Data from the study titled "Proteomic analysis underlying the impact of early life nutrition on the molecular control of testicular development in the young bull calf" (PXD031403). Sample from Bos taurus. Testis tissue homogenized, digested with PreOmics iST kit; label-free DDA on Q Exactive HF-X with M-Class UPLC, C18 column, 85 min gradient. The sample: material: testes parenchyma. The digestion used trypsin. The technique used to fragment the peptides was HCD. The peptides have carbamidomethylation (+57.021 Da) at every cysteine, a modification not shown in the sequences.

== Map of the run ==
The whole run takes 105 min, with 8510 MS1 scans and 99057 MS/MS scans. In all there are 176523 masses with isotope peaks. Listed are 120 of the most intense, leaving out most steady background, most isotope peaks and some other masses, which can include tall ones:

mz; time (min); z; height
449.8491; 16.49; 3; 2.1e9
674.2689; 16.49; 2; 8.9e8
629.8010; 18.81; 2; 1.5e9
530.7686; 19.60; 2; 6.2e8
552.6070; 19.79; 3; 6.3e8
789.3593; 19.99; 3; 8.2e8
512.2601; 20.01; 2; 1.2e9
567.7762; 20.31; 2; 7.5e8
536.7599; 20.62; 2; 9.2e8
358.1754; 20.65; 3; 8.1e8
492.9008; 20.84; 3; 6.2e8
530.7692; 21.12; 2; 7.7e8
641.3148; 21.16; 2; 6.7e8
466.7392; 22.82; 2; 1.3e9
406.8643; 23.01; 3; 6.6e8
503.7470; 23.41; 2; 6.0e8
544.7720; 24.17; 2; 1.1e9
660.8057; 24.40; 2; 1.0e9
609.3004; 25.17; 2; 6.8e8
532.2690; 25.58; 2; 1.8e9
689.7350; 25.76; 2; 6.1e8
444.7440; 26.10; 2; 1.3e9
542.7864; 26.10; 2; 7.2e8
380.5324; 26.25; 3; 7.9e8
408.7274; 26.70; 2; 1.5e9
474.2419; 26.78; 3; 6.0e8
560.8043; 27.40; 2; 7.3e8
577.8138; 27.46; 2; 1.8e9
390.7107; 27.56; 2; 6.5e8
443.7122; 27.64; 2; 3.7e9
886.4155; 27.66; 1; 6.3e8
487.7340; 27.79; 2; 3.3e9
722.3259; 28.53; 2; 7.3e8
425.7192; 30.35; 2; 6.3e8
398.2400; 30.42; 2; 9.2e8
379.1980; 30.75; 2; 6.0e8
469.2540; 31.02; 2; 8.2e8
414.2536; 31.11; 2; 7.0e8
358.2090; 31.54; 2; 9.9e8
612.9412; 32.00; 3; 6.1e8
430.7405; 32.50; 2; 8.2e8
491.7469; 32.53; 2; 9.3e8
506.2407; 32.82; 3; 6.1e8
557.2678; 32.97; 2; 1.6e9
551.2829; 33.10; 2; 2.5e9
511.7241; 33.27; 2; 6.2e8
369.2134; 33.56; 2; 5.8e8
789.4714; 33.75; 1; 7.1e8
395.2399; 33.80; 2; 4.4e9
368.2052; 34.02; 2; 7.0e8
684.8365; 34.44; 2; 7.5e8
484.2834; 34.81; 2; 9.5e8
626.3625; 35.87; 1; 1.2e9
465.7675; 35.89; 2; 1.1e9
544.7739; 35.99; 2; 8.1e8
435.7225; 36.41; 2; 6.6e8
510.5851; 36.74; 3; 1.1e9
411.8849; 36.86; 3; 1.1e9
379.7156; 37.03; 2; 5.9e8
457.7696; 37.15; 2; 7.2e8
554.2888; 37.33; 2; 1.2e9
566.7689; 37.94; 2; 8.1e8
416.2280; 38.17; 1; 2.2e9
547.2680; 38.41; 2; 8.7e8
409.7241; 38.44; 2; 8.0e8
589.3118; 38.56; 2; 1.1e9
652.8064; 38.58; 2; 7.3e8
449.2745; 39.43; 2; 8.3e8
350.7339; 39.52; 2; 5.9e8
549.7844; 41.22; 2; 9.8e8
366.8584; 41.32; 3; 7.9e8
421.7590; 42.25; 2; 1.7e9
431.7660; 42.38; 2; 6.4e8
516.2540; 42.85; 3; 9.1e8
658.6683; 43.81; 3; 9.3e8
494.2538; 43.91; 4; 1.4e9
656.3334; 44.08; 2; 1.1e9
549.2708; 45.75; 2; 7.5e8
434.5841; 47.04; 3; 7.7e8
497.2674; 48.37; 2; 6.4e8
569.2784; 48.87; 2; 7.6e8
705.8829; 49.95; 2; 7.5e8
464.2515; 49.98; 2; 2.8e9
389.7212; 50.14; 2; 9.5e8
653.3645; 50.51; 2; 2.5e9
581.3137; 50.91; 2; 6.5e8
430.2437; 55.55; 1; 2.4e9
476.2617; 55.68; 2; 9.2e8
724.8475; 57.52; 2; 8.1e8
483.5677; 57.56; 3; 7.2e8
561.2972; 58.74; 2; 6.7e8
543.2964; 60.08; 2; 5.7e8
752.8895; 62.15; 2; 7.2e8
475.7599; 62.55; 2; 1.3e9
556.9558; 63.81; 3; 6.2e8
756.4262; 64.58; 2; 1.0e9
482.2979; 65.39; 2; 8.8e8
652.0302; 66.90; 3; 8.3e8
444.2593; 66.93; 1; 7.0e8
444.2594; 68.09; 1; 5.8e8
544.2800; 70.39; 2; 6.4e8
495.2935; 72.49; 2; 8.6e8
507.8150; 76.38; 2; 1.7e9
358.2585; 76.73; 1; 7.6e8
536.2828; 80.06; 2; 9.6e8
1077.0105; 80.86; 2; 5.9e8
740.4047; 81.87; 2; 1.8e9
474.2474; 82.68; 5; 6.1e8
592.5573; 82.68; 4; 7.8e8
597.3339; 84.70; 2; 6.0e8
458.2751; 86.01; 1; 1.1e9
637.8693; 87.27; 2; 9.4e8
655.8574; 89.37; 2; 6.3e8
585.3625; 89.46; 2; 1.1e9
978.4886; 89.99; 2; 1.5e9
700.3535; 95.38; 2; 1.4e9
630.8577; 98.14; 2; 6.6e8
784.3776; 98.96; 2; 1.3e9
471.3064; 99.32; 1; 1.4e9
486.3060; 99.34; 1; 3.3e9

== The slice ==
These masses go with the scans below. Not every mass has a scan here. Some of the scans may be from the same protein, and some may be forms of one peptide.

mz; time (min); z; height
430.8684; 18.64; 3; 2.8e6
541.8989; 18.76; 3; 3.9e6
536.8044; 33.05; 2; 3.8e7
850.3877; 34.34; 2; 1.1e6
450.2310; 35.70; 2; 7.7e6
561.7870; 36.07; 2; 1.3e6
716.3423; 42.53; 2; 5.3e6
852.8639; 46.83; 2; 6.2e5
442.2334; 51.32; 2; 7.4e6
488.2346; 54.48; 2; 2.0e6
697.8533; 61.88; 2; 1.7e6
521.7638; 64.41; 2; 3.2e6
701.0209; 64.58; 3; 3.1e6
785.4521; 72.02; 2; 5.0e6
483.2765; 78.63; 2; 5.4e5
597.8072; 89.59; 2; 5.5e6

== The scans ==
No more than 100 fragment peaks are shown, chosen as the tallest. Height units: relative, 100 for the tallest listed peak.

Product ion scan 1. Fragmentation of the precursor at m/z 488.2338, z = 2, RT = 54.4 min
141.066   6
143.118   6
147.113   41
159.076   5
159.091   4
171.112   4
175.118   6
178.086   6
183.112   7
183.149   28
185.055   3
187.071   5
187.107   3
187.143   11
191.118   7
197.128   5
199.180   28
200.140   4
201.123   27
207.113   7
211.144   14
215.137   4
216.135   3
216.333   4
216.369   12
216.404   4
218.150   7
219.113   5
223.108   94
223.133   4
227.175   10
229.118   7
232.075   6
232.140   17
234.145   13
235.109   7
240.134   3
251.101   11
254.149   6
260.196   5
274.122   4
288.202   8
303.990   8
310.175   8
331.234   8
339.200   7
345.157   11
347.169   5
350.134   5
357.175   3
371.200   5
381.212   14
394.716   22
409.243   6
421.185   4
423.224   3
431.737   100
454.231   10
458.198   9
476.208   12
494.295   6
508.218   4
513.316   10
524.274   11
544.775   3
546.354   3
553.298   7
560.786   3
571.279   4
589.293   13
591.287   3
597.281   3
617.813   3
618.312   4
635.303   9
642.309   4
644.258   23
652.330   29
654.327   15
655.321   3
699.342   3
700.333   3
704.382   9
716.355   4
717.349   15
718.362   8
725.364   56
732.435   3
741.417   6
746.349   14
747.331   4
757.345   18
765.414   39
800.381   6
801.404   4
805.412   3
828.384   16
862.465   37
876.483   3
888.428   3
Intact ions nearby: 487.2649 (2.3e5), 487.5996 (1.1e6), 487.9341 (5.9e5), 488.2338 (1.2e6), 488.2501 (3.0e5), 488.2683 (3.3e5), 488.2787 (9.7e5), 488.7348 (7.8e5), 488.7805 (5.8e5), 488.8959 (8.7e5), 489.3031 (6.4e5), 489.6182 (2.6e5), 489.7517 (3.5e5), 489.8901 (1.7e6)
Peak identities: 147.113 [y_1] | 216.135 [y_2-H2O] | 223.108 [a_2] | 234.145 [y_2] | 251.101 [b_2] | 345.157 [int ACL] | 381.212 [y_3] | 494.295 [y_4] | 508.218 [int YACL] | 654.327 [y_5] | 725.364 [y_6] | 888.428 [y_7]
Rank 1: SYACLFSK 0.99
From: SUMO-activating enzyme subunit 2 (UBA2, A4FV12)

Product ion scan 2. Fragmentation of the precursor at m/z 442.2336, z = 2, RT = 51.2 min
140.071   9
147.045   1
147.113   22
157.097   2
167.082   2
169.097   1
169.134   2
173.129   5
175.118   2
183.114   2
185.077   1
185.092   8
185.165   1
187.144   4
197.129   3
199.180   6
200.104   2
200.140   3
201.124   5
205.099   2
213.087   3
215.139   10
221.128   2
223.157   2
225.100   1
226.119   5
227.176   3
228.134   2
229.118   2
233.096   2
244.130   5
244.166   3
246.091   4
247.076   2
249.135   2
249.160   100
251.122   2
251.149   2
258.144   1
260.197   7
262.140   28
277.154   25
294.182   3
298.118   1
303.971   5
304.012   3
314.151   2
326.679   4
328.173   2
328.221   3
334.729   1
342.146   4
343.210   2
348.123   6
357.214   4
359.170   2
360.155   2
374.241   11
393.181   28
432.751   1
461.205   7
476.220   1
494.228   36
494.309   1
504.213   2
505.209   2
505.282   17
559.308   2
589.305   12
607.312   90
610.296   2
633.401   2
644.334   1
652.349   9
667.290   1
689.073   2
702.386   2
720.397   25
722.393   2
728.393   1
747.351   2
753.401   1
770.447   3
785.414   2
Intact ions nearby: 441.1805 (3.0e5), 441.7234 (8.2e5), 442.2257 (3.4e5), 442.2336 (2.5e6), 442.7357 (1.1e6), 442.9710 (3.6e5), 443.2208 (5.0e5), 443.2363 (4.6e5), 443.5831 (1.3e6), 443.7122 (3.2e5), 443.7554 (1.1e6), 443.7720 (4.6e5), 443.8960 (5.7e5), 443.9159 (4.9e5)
Peak identities: 147.113 [y_1] | 187.144 [int LT-CO] | 197.129 [int LT-H2O] | 199.180 [int LL-CO] | 205.099 [int TM-CO] | 215.139 [int LT] | 227.176 [int LL] | 233.096 [int TM] | 244.130 [y_2-H2O] | 247.076 [int MD] | 249.160 [a_2] | 262.140 [y_2] | 277.154 [b_2] | 328.221 [int LLT] | 348.123 [int TMD] | 393.181 [y_3] | 461.205 [int LTMD] | 476.220 [y_4-H2O] | 494.228 [y_4] | 589.305 [y_5-H2O] | 607.312 [y_5] | 702.386 [y_6-H2O] | 720.397 [y_6]
Rank 1: YLLTMDK 0.99
From: SUMO-activating enzyme subunit 2 (UBA2, A4FV12)

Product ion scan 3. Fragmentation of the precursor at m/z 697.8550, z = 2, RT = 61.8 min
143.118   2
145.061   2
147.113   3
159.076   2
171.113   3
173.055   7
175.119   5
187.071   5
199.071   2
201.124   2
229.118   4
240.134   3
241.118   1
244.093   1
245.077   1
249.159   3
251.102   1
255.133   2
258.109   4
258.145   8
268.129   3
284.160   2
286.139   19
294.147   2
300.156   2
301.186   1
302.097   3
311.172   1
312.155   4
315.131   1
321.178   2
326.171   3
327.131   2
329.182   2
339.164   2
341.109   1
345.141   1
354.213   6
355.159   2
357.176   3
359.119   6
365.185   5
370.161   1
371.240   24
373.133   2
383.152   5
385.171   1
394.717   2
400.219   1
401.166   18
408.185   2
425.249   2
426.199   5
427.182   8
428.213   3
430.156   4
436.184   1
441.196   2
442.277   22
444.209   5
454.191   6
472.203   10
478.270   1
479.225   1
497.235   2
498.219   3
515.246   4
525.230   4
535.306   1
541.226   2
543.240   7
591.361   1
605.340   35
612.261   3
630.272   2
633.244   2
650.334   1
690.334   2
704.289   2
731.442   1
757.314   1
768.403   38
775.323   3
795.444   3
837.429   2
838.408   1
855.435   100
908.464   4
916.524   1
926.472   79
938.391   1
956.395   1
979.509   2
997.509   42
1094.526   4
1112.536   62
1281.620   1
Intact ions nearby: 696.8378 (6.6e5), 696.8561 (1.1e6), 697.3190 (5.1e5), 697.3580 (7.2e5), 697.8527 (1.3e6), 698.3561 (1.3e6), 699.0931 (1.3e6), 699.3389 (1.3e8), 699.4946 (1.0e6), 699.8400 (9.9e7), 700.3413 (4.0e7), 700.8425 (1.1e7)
Peak identities: 143.118 [a_2] | 147.113 [y_1] | 171.113 [b_2] | 258.145 [a_3] | 268.129 [b_3-H2O] | 286.139 [b_3] | 294.147 [y_2] | 301.186 [y_3-CH4SO] | 365.185 [y_3] | 444.209 [a_5] | 454.191 [b_5-H2O] | 472.203 [b_5] | 478.270 [y_4] | 731.442 [y_7-CH4SO] | 795.444 [y_7] | 916.524 [y_9-CH4SO] | 1281.620 [y_12]
Rank 1: IGDEGQGFLIAM(+15.99)K 0.90
From: Isobutyryl-CoA dehydrogenase, mitochondrial (ACAD8, Q0NXR6)

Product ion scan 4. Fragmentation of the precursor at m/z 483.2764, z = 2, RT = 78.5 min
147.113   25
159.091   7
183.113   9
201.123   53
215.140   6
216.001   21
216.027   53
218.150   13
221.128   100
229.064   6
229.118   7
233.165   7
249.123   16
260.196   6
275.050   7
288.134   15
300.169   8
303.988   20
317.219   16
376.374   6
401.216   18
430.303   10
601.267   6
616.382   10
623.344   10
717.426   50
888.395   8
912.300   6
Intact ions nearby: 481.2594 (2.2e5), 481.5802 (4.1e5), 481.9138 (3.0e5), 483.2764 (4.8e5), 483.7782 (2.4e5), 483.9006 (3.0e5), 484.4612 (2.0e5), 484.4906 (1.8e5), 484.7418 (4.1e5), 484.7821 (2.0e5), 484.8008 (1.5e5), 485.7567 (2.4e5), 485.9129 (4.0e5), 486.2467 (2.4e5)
Peak identities: 147.113 [y_1] | 159.091 [imm W] | 201.123 [y_2-NH3] | 218.150 [y_2] | 221.128 [a_2] | 249.123 [b_2] | 288.134 [int TW] | 300.169 [int WL] | 317.219 [y_3] | 401.216 [int TWL] | 430.303 [y_4] | 616.382 [y_5] | 717.426 [y_6]
Rank 1: TFTWLVAK 0.99
From: Unconventional myosin-Ic (MYO1C, Q27966)

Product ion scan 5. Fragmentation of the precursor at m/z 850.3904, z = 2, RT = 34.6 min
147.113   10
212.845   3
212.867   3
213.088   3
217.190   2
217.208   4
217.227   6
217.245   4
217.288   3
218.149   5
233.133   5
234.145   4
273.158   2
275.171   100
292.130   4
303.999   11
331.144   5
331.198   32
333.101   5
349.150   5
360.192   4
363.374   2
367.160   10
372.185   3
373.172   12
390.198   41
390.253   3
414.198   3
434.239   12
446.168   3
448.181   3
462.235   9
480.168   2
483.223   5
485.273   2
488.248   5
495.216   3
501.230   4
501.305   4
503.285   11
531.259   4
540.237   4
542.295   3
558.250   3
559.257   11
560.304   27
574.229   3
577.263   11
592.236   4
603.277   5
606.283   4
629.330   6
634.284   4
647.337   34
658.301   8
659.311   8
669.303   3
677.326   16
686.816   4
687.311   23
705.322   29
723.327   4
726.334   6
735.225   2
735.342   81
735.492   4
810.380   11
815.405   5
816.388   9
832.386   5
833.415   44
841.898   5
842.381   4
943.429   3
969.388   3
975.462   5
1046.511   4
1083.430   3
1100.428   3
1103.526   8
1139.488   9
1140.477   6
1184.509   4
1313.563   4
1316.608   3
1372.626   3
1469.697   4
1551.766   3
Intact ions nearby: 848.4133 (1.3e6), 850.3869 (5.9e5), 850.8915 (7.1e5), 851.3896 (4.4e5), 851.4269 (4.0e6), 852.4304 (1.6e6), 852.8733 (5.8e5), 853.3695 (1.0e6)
Peak identities: 147.113 [y_1] | 213.088 [b_2-H2O] | 234.145 [y_2] | 331.198 [y_3] | 367.160 [b_4-H2O] | 501.305 [y_5] | 658.301 [y_13(2+)] | 686.816 [y_14(2+)] | 726.334 [y_15-H2O(2+)] | 735.342 [y_15(2+)] | 975.462 [y_9] | 1046.511 [y_10] | 1103.526 [y_11] | 1372.626 [y_14] | 1469.697 [y_15]
Rank 1: ETPGPN(+0.98)GATEEDGIPSK 0.98
From: choline-phosphate cytidylyltransferase (PCYT1A, A0A3Q1M4Q5)

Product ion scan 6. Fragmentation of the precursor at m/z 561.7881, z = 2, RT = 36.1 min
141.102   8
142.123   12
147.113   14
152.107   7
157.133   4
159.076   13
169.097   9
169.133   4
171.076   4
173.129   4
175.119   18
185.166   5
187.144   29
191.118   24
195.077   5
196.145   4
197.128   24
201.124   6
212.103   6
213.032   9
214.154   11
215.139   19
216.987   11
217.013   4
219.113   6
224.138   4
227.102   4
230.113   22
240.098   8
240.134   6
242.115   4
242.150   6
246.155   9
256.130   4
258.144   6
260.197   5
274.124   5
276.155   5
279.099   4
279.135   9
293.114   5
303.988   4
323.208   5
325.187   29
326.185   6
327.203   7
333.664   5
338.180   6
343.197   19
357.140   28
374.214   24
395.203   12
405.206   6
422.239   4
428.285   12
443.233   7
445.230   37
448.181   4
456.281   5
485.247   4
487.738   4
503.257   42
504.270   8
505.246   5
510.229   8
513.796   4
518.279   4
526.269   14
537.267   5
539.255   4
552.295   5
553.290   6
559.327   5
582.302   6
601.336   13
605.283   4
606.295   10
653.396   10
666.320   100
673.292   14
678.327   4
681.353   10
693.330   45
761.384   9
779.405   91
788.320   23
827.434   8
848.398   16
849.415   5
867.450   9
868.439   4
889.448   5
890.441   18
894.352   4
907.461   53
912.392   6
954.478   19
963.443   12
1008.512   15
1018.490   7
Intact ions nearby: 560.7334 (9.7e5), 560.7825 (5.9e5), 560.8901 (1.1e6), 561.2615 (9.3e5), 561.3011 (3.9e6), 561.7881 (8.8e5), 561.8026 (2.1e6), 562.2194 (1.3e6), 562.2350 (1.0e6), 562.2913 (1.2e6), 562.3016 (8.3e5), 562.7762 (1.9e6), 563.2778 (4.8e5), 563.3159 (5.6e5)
Peak identities: 141.102 [a_2] | 147.113 [y_1] | 169.097 [b_2] | 256.130 [b_3] | 258.144 [y_2-H2O] | 276.155 [y_2] | 518.279 [y_4] | 526.269 [y_9(2+)] | 605.283 [b_6] | 681.353 [y_5] | 867.450 [y_7] | 954.478 [y_8]
Rank 1: APSSVYLEEK 0.90
From: Coronin-7 (CORO7, Q0V8F1)
Apparently also in the isolation window: LTQLYEQAR, charge 2, m/z 561.30; its peaks: 175.119 [y_1] | 215.139 [b_2] | 246.155 [y_2] | 343.197 [b_3] | 374.214 [y_3] | 456.281 [b_4] | 503.257 [y_4] | 666.320 [y_5] | 779.405 [y_6] | 907.461 [y_7] | 1008.512 [y_8]

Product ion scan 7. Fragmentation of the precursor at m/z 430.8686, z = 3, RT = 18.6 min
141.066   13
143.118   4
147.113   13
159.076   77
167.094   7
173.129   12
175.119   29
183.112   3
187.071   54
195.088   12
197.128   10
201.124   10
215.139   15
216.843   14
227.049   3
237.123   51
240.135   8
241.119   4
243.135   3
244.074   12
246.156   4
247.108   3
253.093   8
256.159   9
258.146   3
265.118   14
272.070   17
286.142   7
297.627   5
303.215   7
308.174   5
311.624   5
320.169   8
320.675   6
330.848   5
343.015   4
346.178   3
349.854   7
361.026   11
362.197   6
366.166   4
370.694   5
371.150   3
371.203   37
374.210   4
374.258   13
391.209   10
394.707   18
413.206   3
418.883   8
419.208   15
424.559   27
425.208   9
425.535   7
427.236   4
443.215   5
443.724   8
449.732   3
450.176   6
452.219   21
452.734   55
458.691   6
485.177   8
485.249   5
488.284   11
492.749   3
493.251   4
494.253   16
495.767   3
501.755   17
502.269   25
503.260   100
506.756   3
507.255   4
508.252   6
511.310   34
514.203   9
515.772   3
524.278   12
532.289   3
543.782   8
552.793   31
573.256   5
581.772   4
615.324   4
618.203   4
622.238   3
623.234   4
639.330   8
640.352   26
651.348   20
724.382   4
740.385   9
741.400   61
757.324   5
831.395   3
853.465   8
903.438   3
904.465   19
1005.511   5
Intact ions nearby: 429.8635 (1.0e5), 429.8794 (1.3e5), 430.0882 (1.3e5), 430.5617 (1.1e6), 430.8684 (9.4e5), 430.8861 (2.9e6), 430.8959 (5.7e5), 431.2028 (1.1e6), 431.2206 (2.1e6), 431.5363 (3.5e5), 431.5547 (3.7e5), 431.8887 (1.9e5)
Peak identities: 147.113 [y_1] | 272.070 [b_2-NH3] | 311.624 [b_5-H2O(2+)] | 394.707 [y_6(2+)] | 443.215 [y_7-H2O(2+)] | 450.176 [b_7-H2O(2+)] | 452.219 [y_7(2+)] | 485.177 [b_4-H2O] | 488.284 [y_4] | 492.749 [y_8-H2O(2+)] | 493.251 [y_8-H2O(2+)+i] | 501.755 [y_8(2+)] | 514.203 [b_8-H2O(2+)] | 573.256 [y_9-NH3(2+)] | 581.772 [y_9(2+)] | 622.238 [b_5-H2O] | 651.348 [y_5] | 903.438 [y_7]
Rank 1: QCVDHYNQVK 0.90
From: NADH dehydrogenase [ubiquinone] 1 alpha subcomplex subunit 10, mitochondrial (NDUFA10, P34942)

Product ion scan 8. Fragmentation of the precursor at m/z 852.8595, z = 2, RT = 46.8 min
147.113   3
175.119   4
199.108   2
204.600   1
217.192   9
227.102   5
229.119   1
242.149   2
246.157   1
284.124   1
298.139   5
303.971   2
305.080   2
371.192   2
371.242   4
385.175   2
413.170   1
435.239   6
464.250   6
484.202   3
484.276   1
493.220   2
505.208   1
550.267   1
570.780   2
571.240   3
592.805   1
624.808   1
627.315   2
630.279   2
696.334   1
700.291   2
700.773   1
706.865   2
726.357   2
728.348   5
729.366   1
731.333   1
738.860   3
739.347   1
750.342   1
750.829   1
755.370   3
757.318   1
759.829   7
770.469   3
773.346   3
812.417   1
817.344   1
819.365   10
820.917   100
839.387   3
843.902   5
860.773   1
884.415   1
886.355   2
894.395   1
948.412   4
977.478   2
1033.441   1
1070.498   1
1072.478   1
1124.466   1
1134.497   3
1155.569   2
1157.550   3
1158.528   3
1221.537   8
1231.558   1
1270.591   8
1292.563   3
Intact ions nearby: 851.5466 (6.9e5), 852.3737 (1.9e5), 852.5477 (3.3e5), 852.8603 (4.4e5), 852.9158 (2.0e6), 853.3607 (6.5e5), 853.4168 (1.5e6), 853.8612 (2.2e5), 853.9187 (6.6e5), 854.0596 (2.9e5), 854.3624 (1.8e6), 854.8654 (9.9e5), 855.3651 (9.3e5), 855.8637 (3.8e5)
Peak identities: 175.119 [y_1] | 246.157 [y_2] | 284.124 [b_3] | 385.175 [a_4] | 413.170 [b_4] | 484.202 [b_5] | 571.240 [b_6] | 750.829 [y_13-H2O(2+)] | 755.370 [y_7-CH4SO] | 757.318 [b_7] | 759.829 [y_13(2+)] | 817.344 [y_14(2+)] | 819.365 [y_7] | 884.415 [y_8-CH4SO] | 886.355 [b_8] | 948.412 [y_8] | 1070.498 [y_9-CH4SO] | 1134.497 [y_9] | 1221.537 [y_10] | 1292.563 [y_11]
Rank 1: ADPEASWEPM(+15.99)EAEAR 0.99
From: SUMO-activating enzyme subunit 2 (UBA2, A4FV12)

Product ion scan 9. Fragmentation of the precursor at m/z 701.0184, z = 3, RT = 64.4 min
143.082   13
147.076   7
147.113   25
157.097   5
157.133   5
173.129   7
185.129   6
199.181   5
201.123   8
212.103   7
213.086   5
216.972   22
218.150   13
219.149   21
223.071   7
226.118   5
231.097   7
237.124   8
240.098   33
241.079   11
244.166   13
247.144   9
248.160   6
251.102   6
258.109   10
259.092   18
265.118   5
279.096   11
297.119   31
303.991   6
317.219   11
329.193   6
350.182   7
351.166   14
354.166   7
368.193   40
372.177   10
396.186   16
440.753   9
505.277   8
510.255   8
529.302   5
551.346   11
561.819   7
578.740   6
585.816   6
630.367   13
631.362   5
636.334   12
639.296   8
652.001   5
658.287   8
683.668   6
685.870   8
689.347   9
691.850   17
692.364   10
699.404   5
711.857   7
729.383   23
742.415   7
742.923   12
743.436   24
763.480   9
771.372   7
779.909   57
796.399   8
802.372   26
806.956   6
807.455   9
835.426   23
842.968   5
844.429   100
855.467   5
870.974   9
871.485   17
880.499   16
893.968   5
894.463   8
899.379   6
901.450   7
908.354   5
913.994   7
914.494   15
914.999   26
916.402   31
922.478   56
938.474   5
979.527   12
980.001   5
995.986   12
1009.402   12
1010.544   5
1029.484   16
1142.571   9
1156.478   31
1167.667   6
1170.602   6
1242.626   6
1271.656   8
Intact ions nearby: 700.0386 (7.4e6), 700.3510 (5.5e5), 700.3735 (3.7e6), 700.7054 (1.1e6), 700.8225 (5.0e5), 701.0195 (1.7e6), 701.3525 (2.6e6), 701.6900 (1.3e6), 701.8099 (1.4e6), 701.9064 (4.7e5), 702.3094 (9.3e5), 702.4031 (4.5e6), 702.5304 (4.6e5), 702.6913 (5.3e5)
Peak identities: 147.113 [y_1] | 201.123 [y_2-NH3] | 218.150 [y_2] | 240.098 [b_2-H2O] | 241.079 [b_2-NH3] | 258.109 [b_2] | 297.119 [b_3-H2O] | 317.219 [y_3] | 396.186 [b_4-H2O] | 585.816 [y_9(2+)] | 636.334 [y_10(2+)] | 685.870 [y_11(2+)] | 729.383 [y_12(2+)] | 779.909 [y_13(2+)] | 835.426 [y_14-H2O(2+)] | 844.429 [y_14(2+)] | 893.968 [y_15(2+)] | 894.463 [y_15(2+)+i] | 922.478 [y_16(2+)] | 1271.656 [y_10]
Rank 1: EQGVETSVTYYRLEEVAK 0.99
From: Cytochrome b5 type B (CYB5B, A0ABI0P008)
Apparently also in the isolation window: EEIINYEFDTK, charge 2, m/z 700.83; its peaks: 248.160 [y_2] | 259.092 [b_2] | 372.177 [b_3] | 510.255 [y_4] | 639.296 [y_5] | 916.402 [y_7] | 1029.484 [y_8] | 1142.571 [y_9]

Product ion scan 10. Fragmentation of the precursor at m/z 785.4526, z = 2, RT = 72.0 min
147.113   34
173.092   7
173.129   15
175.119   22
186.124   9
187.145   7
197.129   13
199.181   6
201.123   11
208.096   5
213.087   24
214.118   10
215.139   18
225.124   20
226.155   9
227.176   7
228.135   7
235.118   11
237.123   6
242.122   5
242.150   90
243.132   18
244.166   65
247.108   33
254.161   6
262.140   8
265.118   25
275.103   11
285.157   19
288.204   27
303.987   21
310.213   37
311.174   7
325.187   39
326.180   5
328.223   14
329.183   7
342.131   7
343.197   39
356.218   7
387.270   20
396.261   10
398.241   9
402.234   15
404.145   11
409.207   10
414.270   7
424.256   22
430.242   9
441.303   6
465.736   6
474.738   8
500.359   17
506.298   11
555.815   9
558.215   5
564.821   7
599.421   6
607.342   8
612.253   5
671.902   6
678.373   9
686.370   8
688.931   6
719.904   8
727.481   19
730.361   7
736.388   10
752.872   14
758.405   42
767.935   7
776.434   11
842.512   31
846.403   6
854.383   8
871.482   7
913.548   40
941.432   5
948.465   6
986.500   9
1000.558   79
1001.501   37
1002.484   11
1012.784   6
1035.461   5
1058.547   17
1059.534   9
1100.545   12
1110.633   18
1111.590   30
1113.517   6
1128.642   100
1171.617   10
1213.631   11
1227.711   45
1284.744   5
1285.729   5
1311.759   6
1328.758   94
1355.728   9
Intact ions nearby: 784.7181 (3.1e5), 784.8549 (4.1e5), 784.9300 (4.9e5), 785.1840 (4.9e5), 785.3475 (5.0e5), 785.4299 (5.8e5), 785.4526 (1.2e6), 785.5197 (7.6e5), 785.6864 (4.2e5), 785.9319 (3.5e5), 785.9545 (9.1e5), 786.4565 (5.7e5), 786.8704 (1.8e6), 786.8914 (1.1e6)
Peak identities: 173.129 [int TV-CO] | 175.119 [y_1] | 201.123 [int TV] | 225.124 [b_2-NH3] | 228.135 [int VQ] | 242.150 [b_2] | 288.204 [y_2] | 311.174 [int QTV-H2O] | 325.187 [b_3-H2O] | 329.183 [int QTV] | 343.197 [b_3] | 387.270 [y_3] | 424.256 [b_4-H2O] | 500.359 [y_4] | 555.815 [y_10-H2O(2+)] | 564.821 [y_10(2+)] | 599.421 [y_5] | 719.904 [y_13-H2O(2+)] | 727.481 [y_6] | 776.434 [p-H2O(2+)] | 842.512 [y_7] | 913.548 [y_8] | 1110.633 [y_10-H2O] | 1128.642 [y_10] | 1227.711 [y_11] | 1328.758 [y_12]
Rank 1: LQTVQSADQVLVLR 0.99
From: Antigen peptide transporter 2 (TAP2, E1BJS0)

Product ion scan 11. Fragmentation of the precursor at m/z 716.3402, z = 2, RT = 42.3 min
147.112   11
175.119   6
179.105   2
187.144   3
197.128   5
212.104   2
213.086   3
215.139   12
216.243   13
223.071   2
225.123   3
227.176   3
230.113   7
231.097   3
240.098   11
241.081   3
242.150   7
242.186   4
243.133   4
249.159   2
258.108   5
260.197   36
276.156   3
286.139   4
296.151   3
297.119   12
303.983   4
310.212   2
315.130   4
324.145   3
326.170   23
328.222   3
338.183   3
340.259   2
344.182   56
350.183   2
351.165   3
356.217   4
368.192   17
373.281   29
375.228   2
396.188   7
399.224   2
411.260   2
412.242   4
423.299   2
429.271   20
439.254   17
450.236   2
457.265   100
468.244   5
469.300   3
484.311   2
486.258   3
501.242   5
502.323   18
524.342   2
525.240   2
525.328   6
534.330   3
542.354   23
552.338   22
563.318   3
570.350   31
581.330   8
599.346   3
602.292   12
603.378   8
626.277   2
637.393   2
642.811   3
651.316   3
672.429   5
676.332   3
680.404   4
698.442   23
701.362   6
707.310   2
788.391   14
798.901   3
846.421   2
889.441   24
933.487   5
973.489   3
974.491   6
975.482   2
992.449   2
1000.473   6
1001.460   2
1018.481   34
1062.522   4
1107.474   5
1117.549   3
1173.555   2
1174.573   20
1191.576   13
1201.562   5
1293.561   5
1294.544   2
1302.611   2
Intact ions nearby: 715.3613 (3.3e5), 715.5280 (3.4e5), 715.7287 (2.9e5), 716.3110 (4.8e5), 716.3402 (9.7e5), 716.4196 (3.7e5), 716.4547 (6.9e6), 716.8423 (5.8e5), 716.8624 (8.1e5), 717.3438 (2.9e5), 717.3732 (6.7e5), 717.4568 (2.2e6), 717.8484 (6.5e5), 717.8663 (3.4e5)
Peak identities: 175.119 [y_1] | 230.113 [a_2] | 240.098 [b_2-H2O] | 241.081 [b_2-NH3] | 258.108 [b_2] | 286.139 [int GVE] | 297.119 [b_3-H2O] | 315.130 [b_3] | 338.183 [y_2] | 396.188 [b_4-H2O] | 501.242 [y_3] | 602.292 [y_4] | 626.277 [b_6-H2O] | 642.811 [y_11-H2O(2+)] | 701.362 [y_5] | 788.391 [y_6] | 889.441 [y_7] | 1000.473 [y_8-H2O] | 1001.460 [y_8-NH3] | 1018.481 [y_8] | 1117.549 [y_9] | 1174.573 [y_10]
Rank 1: EQGVETSVTYYR 0.99
From: Cytochrome b5 type B (CYB5B, A0ABI0P008)

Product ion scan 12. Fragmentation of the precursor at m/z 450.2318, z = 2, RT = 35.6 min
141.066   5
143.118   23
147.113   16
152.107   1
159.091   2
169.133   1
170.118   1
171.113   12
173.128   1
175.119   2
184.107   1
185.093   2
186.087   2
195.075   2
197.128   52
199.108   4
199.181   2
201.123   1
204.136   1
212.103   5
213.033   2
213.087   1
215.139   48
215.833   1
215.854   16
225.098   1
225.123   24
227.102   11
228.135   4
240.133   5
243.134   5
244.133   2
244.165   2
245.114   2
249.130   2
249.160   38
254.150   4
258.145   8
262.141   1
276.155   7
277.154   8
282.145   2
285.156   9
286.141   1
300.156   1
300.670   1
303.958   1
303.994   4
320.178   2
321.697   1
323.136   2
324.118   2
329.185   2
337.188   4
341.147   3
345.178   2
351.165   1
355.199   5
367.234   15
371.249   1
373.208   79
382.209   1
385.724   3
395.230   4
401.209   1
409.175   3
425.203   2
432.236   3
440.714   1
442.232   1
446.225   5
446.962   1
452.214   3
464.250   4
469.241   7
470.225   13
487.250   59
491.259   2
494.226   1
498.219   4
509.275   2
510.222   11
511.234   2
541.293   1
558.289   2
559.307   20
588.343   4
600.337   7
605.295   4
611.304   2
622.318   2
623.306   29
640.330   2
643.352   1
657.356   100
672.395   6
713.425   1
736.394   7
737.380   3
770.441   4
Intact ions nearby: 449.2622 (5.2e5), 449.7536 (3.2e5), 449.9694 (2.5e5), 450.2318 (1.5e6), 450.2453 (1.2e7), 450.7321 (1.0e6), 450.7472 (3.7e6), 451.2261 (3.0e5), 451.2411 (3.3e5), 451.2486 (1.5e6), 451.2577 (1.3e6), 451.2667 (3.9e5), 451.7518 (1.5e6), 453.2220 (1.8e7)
Against scan 2, this peptide measures about 16.00 Da heavier. Shared peaks include that scan's b_2, y_1 and y_2. Shifted by that mass: that scan's y_3 to 409.175, y_4 to 510.222, y_5 to 623.306, y_6 to 736.394.
Peak identities: 147.113 [y_1] | 244.133 [y_2-H2O] | 245.114 [y_2-NH3] | 249.160 [a_2] | 262.141 [y_2] | 277.154 [b_2] | 345.178 [y_3-CH4SO] | 409.175 [y_3] | 446.225 [y_4-CH4SO] | 510.222 [y_4] | 559.307 [y_5-CH4SO] | 605.295 [y_5-H2O] | 623.306 [y_5] | 672.395 [y_6-CH4SO] | 736.394 [y_6]
Rank 1: YLLTM(+15.99)DK 0.99
From: SUMO-activating enzyme subunit 2 (UBA2, A4FV12)
Apparently also in the isolation window: ELGLNPEK, charge 2, m/z 450.25; its peaks: 243.134 [b_2] | 276.155 [y_2] | 300.156 [b_3] | 373.208 [y_3] | 487.250 [y_4] | 600.337 [y_5] | 657.356 [y_6] | 770.441 [y_7]

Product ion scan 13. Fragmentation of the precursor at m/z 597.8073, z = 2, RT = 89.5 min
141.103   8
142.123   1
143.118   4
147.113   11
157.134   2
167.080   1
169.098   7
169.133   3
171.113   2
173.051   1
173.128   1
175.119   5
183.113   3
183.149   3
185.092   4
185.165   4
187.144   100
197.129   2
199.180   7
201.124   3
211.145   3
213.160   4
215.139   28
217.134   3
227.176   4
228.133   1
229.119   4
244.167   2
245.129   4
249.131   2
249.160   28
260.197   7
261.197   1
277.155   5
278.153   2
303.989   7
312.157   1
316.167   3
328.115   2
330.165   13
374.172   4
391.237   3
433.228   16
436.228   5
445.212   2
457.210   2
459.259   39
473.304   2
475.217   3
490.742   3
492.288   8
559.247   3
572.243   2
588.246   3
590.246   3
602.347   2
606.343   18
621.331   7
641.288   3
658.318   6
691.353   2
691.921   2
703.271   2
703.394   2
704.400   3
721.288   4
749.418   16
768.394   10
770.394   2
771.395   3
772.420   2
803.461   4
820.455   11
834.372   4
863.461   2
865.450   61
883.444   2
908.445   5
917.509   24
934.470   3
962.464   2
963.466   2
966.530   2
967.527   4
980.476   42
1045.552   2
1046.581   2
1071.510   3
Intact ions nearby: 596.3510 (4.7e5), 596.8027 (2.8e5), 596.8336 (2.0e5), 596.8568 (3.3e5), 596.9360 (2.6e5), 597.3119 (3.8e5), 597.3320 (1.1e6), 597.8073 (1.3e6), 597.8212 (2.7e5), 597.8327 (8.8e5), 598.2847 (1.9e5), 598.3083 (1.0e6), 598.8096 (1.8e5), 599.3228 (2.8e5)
Peak identities: 147.113 [y_1] | 187.144 [a_2] | 197.129 [b_2-H2O] | 201.124 [int LD-CO] | 215.139 [b_2] | 217.134 [int PF-CO] | 229.119 [int LD] | 245.129 [int PF] | 260.197 [y_2] | 312.157 [b_3-H2O] | 330.165 [b_3] | 374.172 [int PFE] | 391.237 [y_3] | 433.228 [y_7(2+)] | 475.217 [int PFET] | 490.742 [y_8(2+)] | 492.288 [y_4] | 621.331 [y_5] | 768.394 [y_6] | 865.450 [y_7] | 962.464 [y_8-H2O] | 963.466 [y_8-H2O+i] | 980.476 [y_8]
Rank 1: TLDPFETMLK 0.99
From: Cytochrome P450 20A1 (CYP20A1, Q5E980)
Apparently also in the isolation window: YLPAFENVLK, charge 2, m/z 597.33; its peaks: 277.155 [b_2] | 602.347 [y_5] | 749.418 [y_6] | 820.455 [y_7] | 917.509 [y_8] | 934.470 [b_8]

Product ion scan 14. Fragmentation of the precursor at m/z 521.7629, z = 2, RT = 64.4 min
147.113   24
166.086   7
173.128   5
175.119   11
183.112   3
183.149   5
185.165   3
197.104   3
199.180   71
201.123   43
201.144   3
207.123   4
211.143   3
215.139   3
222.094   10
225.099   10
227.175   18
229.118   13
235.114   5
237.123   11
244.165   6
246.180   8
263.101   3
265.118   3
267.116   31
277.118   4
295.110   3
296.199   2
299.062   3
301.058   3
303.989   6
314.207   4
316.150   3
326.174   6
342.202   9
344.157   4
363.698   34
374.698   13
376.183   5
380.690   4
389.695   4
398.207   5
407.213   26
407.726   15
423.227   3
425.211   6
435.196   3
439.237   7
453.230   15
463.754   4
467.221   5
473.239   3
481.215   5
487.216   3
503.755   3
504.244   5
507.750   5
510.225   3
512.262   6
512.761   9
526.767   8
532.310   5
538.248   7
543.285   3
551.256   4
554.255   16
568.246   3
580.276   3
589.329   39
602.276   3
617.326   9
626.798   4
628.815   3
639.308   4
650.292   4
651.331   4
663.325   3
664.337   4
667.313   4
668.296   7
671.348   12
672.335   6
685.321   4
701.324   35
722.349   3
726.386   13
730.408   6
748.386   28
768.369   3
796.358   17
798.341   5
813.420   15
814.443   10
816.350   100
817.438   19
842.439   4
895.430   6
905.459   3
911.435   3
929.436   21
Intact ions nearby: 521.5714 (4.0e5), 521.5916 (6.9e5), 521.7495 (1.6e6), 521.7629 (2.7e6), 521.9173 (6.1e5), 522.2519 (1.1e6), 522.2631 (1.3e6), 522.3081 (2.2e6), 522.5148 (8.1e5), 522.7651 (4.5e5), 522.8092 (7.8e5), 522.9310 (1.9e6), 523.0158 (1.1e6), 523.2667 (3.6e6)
Peak identities: 175.119 [y_1] | 199.180 [a_2] | 227.175 [b_2] | 314.207 [a_3] | 342.202 [b_3] | 467.221 [y_3] | 512.761 [p-H2O(2+)] | 554.255 [y_4] | 701.324 [y_5] | 798.341 [y_6-H2O] | 816.350 [y_6] | 929.436 [y_7]
Rank 1: LLDFSYER 0.99
From: BOS complex subunit NCLN (NCLN, A0AAA9TFI9)
Apparently also in the isolation window: LLSLLQNDK, charge 2, m/z 522.31; its peaks: 147.113 [y_1] | 376.183 [y_3] | 504.244 [y_4] | 617.326 [y_5] | 730.408 [y_6] | 817.438 [y_7]

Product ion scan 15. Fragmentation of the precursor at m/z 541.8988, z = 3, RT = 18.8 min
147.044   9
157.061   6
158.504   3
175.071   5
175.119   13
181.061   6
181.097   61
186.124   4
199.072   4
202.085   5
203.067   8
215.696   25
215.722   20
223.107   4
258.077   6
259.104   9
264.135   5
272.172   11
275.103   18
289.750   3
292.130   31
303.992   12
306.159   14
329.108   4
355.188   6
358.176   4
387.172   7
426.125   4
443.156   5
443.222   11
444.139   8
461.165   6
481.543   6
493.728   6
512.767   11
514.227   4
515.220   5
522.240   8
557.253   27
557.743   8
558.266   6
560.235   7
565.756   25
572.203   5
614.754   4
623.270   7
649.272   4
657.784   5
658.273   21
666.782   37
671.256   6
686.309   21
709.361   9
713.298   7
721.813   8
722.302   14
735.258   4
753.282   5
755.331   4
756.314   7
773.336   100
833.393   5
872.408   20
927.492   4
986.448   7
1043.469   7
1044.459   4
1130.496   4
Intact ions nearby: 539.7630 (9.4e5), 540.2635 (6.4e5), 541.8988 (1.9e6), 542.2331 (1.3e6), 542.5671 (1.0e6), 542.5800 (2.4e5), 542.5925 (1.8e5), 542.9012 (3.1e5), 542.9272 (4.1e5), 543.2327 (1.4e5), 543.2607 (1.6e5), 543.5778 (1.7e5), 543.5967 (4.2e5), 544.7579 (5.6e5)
Peak identities: 175.071 [int SD-CO] | 175.119 [y_1] | 203.067 [int SD] | 259.104 [int SGN] | 264.135 [a_2] | 275.103 [b_2-NH3] | 292.130 [b_2] | 306.159 [y_2] | 387.172 [y_6(2+)] | 443.222 [y_3] | 493.728 [y_8(2+)] | 522.240 [y_9(2+)] | 565.756 [y_10(2+)] | 614.754 [y_11-NH3(2+)] | 623.270 [y_11(2+)] | 657.784 [y_12-H2O(2+)] | 658.273 [y_12-NH3(2+)] | 666.782 [y_12(2+)] | 686.309 [y_5] | 721.813 [y_13-H2O(2+)] | 722.302 [y_13-NH3(2+)] | 735.258 [b_7-NH3] | 755.331 [y_6-H2O] | 756.314 [y_6-NH3] | 773.336 [y_6] | 872.408 [y_7] | 986.448 [y_8] | 1043.469 [y_9] | 1130.496 [y_10]
Rank 1: YQSDSGNVSENHMR 0.99
From: Cytochrome P450 20A1 (CYP20A1, Q5E980)

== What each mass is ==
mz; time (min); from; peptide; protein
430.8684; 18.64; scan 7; QCVDHYNQVK; NDUFA10
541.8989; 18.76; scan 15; YQSDSGNVSENHMR; CYP20A1
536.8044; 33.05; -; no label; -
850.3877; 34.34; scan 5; ETPGPN(+0.98)GATEEDGIPSK; PCYT1A
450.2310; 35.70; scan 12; YLLTM(+15.99)DK; UBA2
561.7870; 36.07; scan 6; APSSVYLEEK; CORO7
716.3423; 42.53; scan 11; EQGVETSVTYYR; CYB5B
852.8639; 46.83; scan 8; ADPEASWEPM(+15.99)EAEAR; UBA2
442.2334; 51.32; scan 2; YLLTMDK; UBA2
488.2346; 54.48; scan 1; SYACLFSK; UBA2
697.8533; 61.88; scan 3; IGDEGQGFLIAM(+15.99)K; ACAD8
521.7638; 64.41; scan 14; LLDFSYER; NCLN
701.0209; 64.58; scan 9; EQGVETSVTYYRLEEVAK; CYB5B
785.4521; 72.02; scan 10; LQTVQSADQVLVLR; TAP2
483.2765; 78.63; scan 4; TFTWLVAK; MYO1C
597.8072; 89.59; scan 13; TLDPFETMLK; CYP20A1

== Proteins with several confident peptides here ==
- Scans 1, 2, 8 and 12: 3 peptides of SUMO-activating enzyme subunit 2 (UBA2, A4FV12). These scans cover residues 211-225, 265-271 and 317-324 of its 640 residues.
- Scans 9 and 11: 2 peptides of Cytochrome b5 type B (CYB5B, A0ABI0P008). These scans cover residues 17-34 of its 150 residues.
- Scans 13 and 15: 2 peptides of Cytochrome P450 20A1 (CYP20A1, Q5E980). These scans cover residues 96-105 and 110-123 of its 462 residues.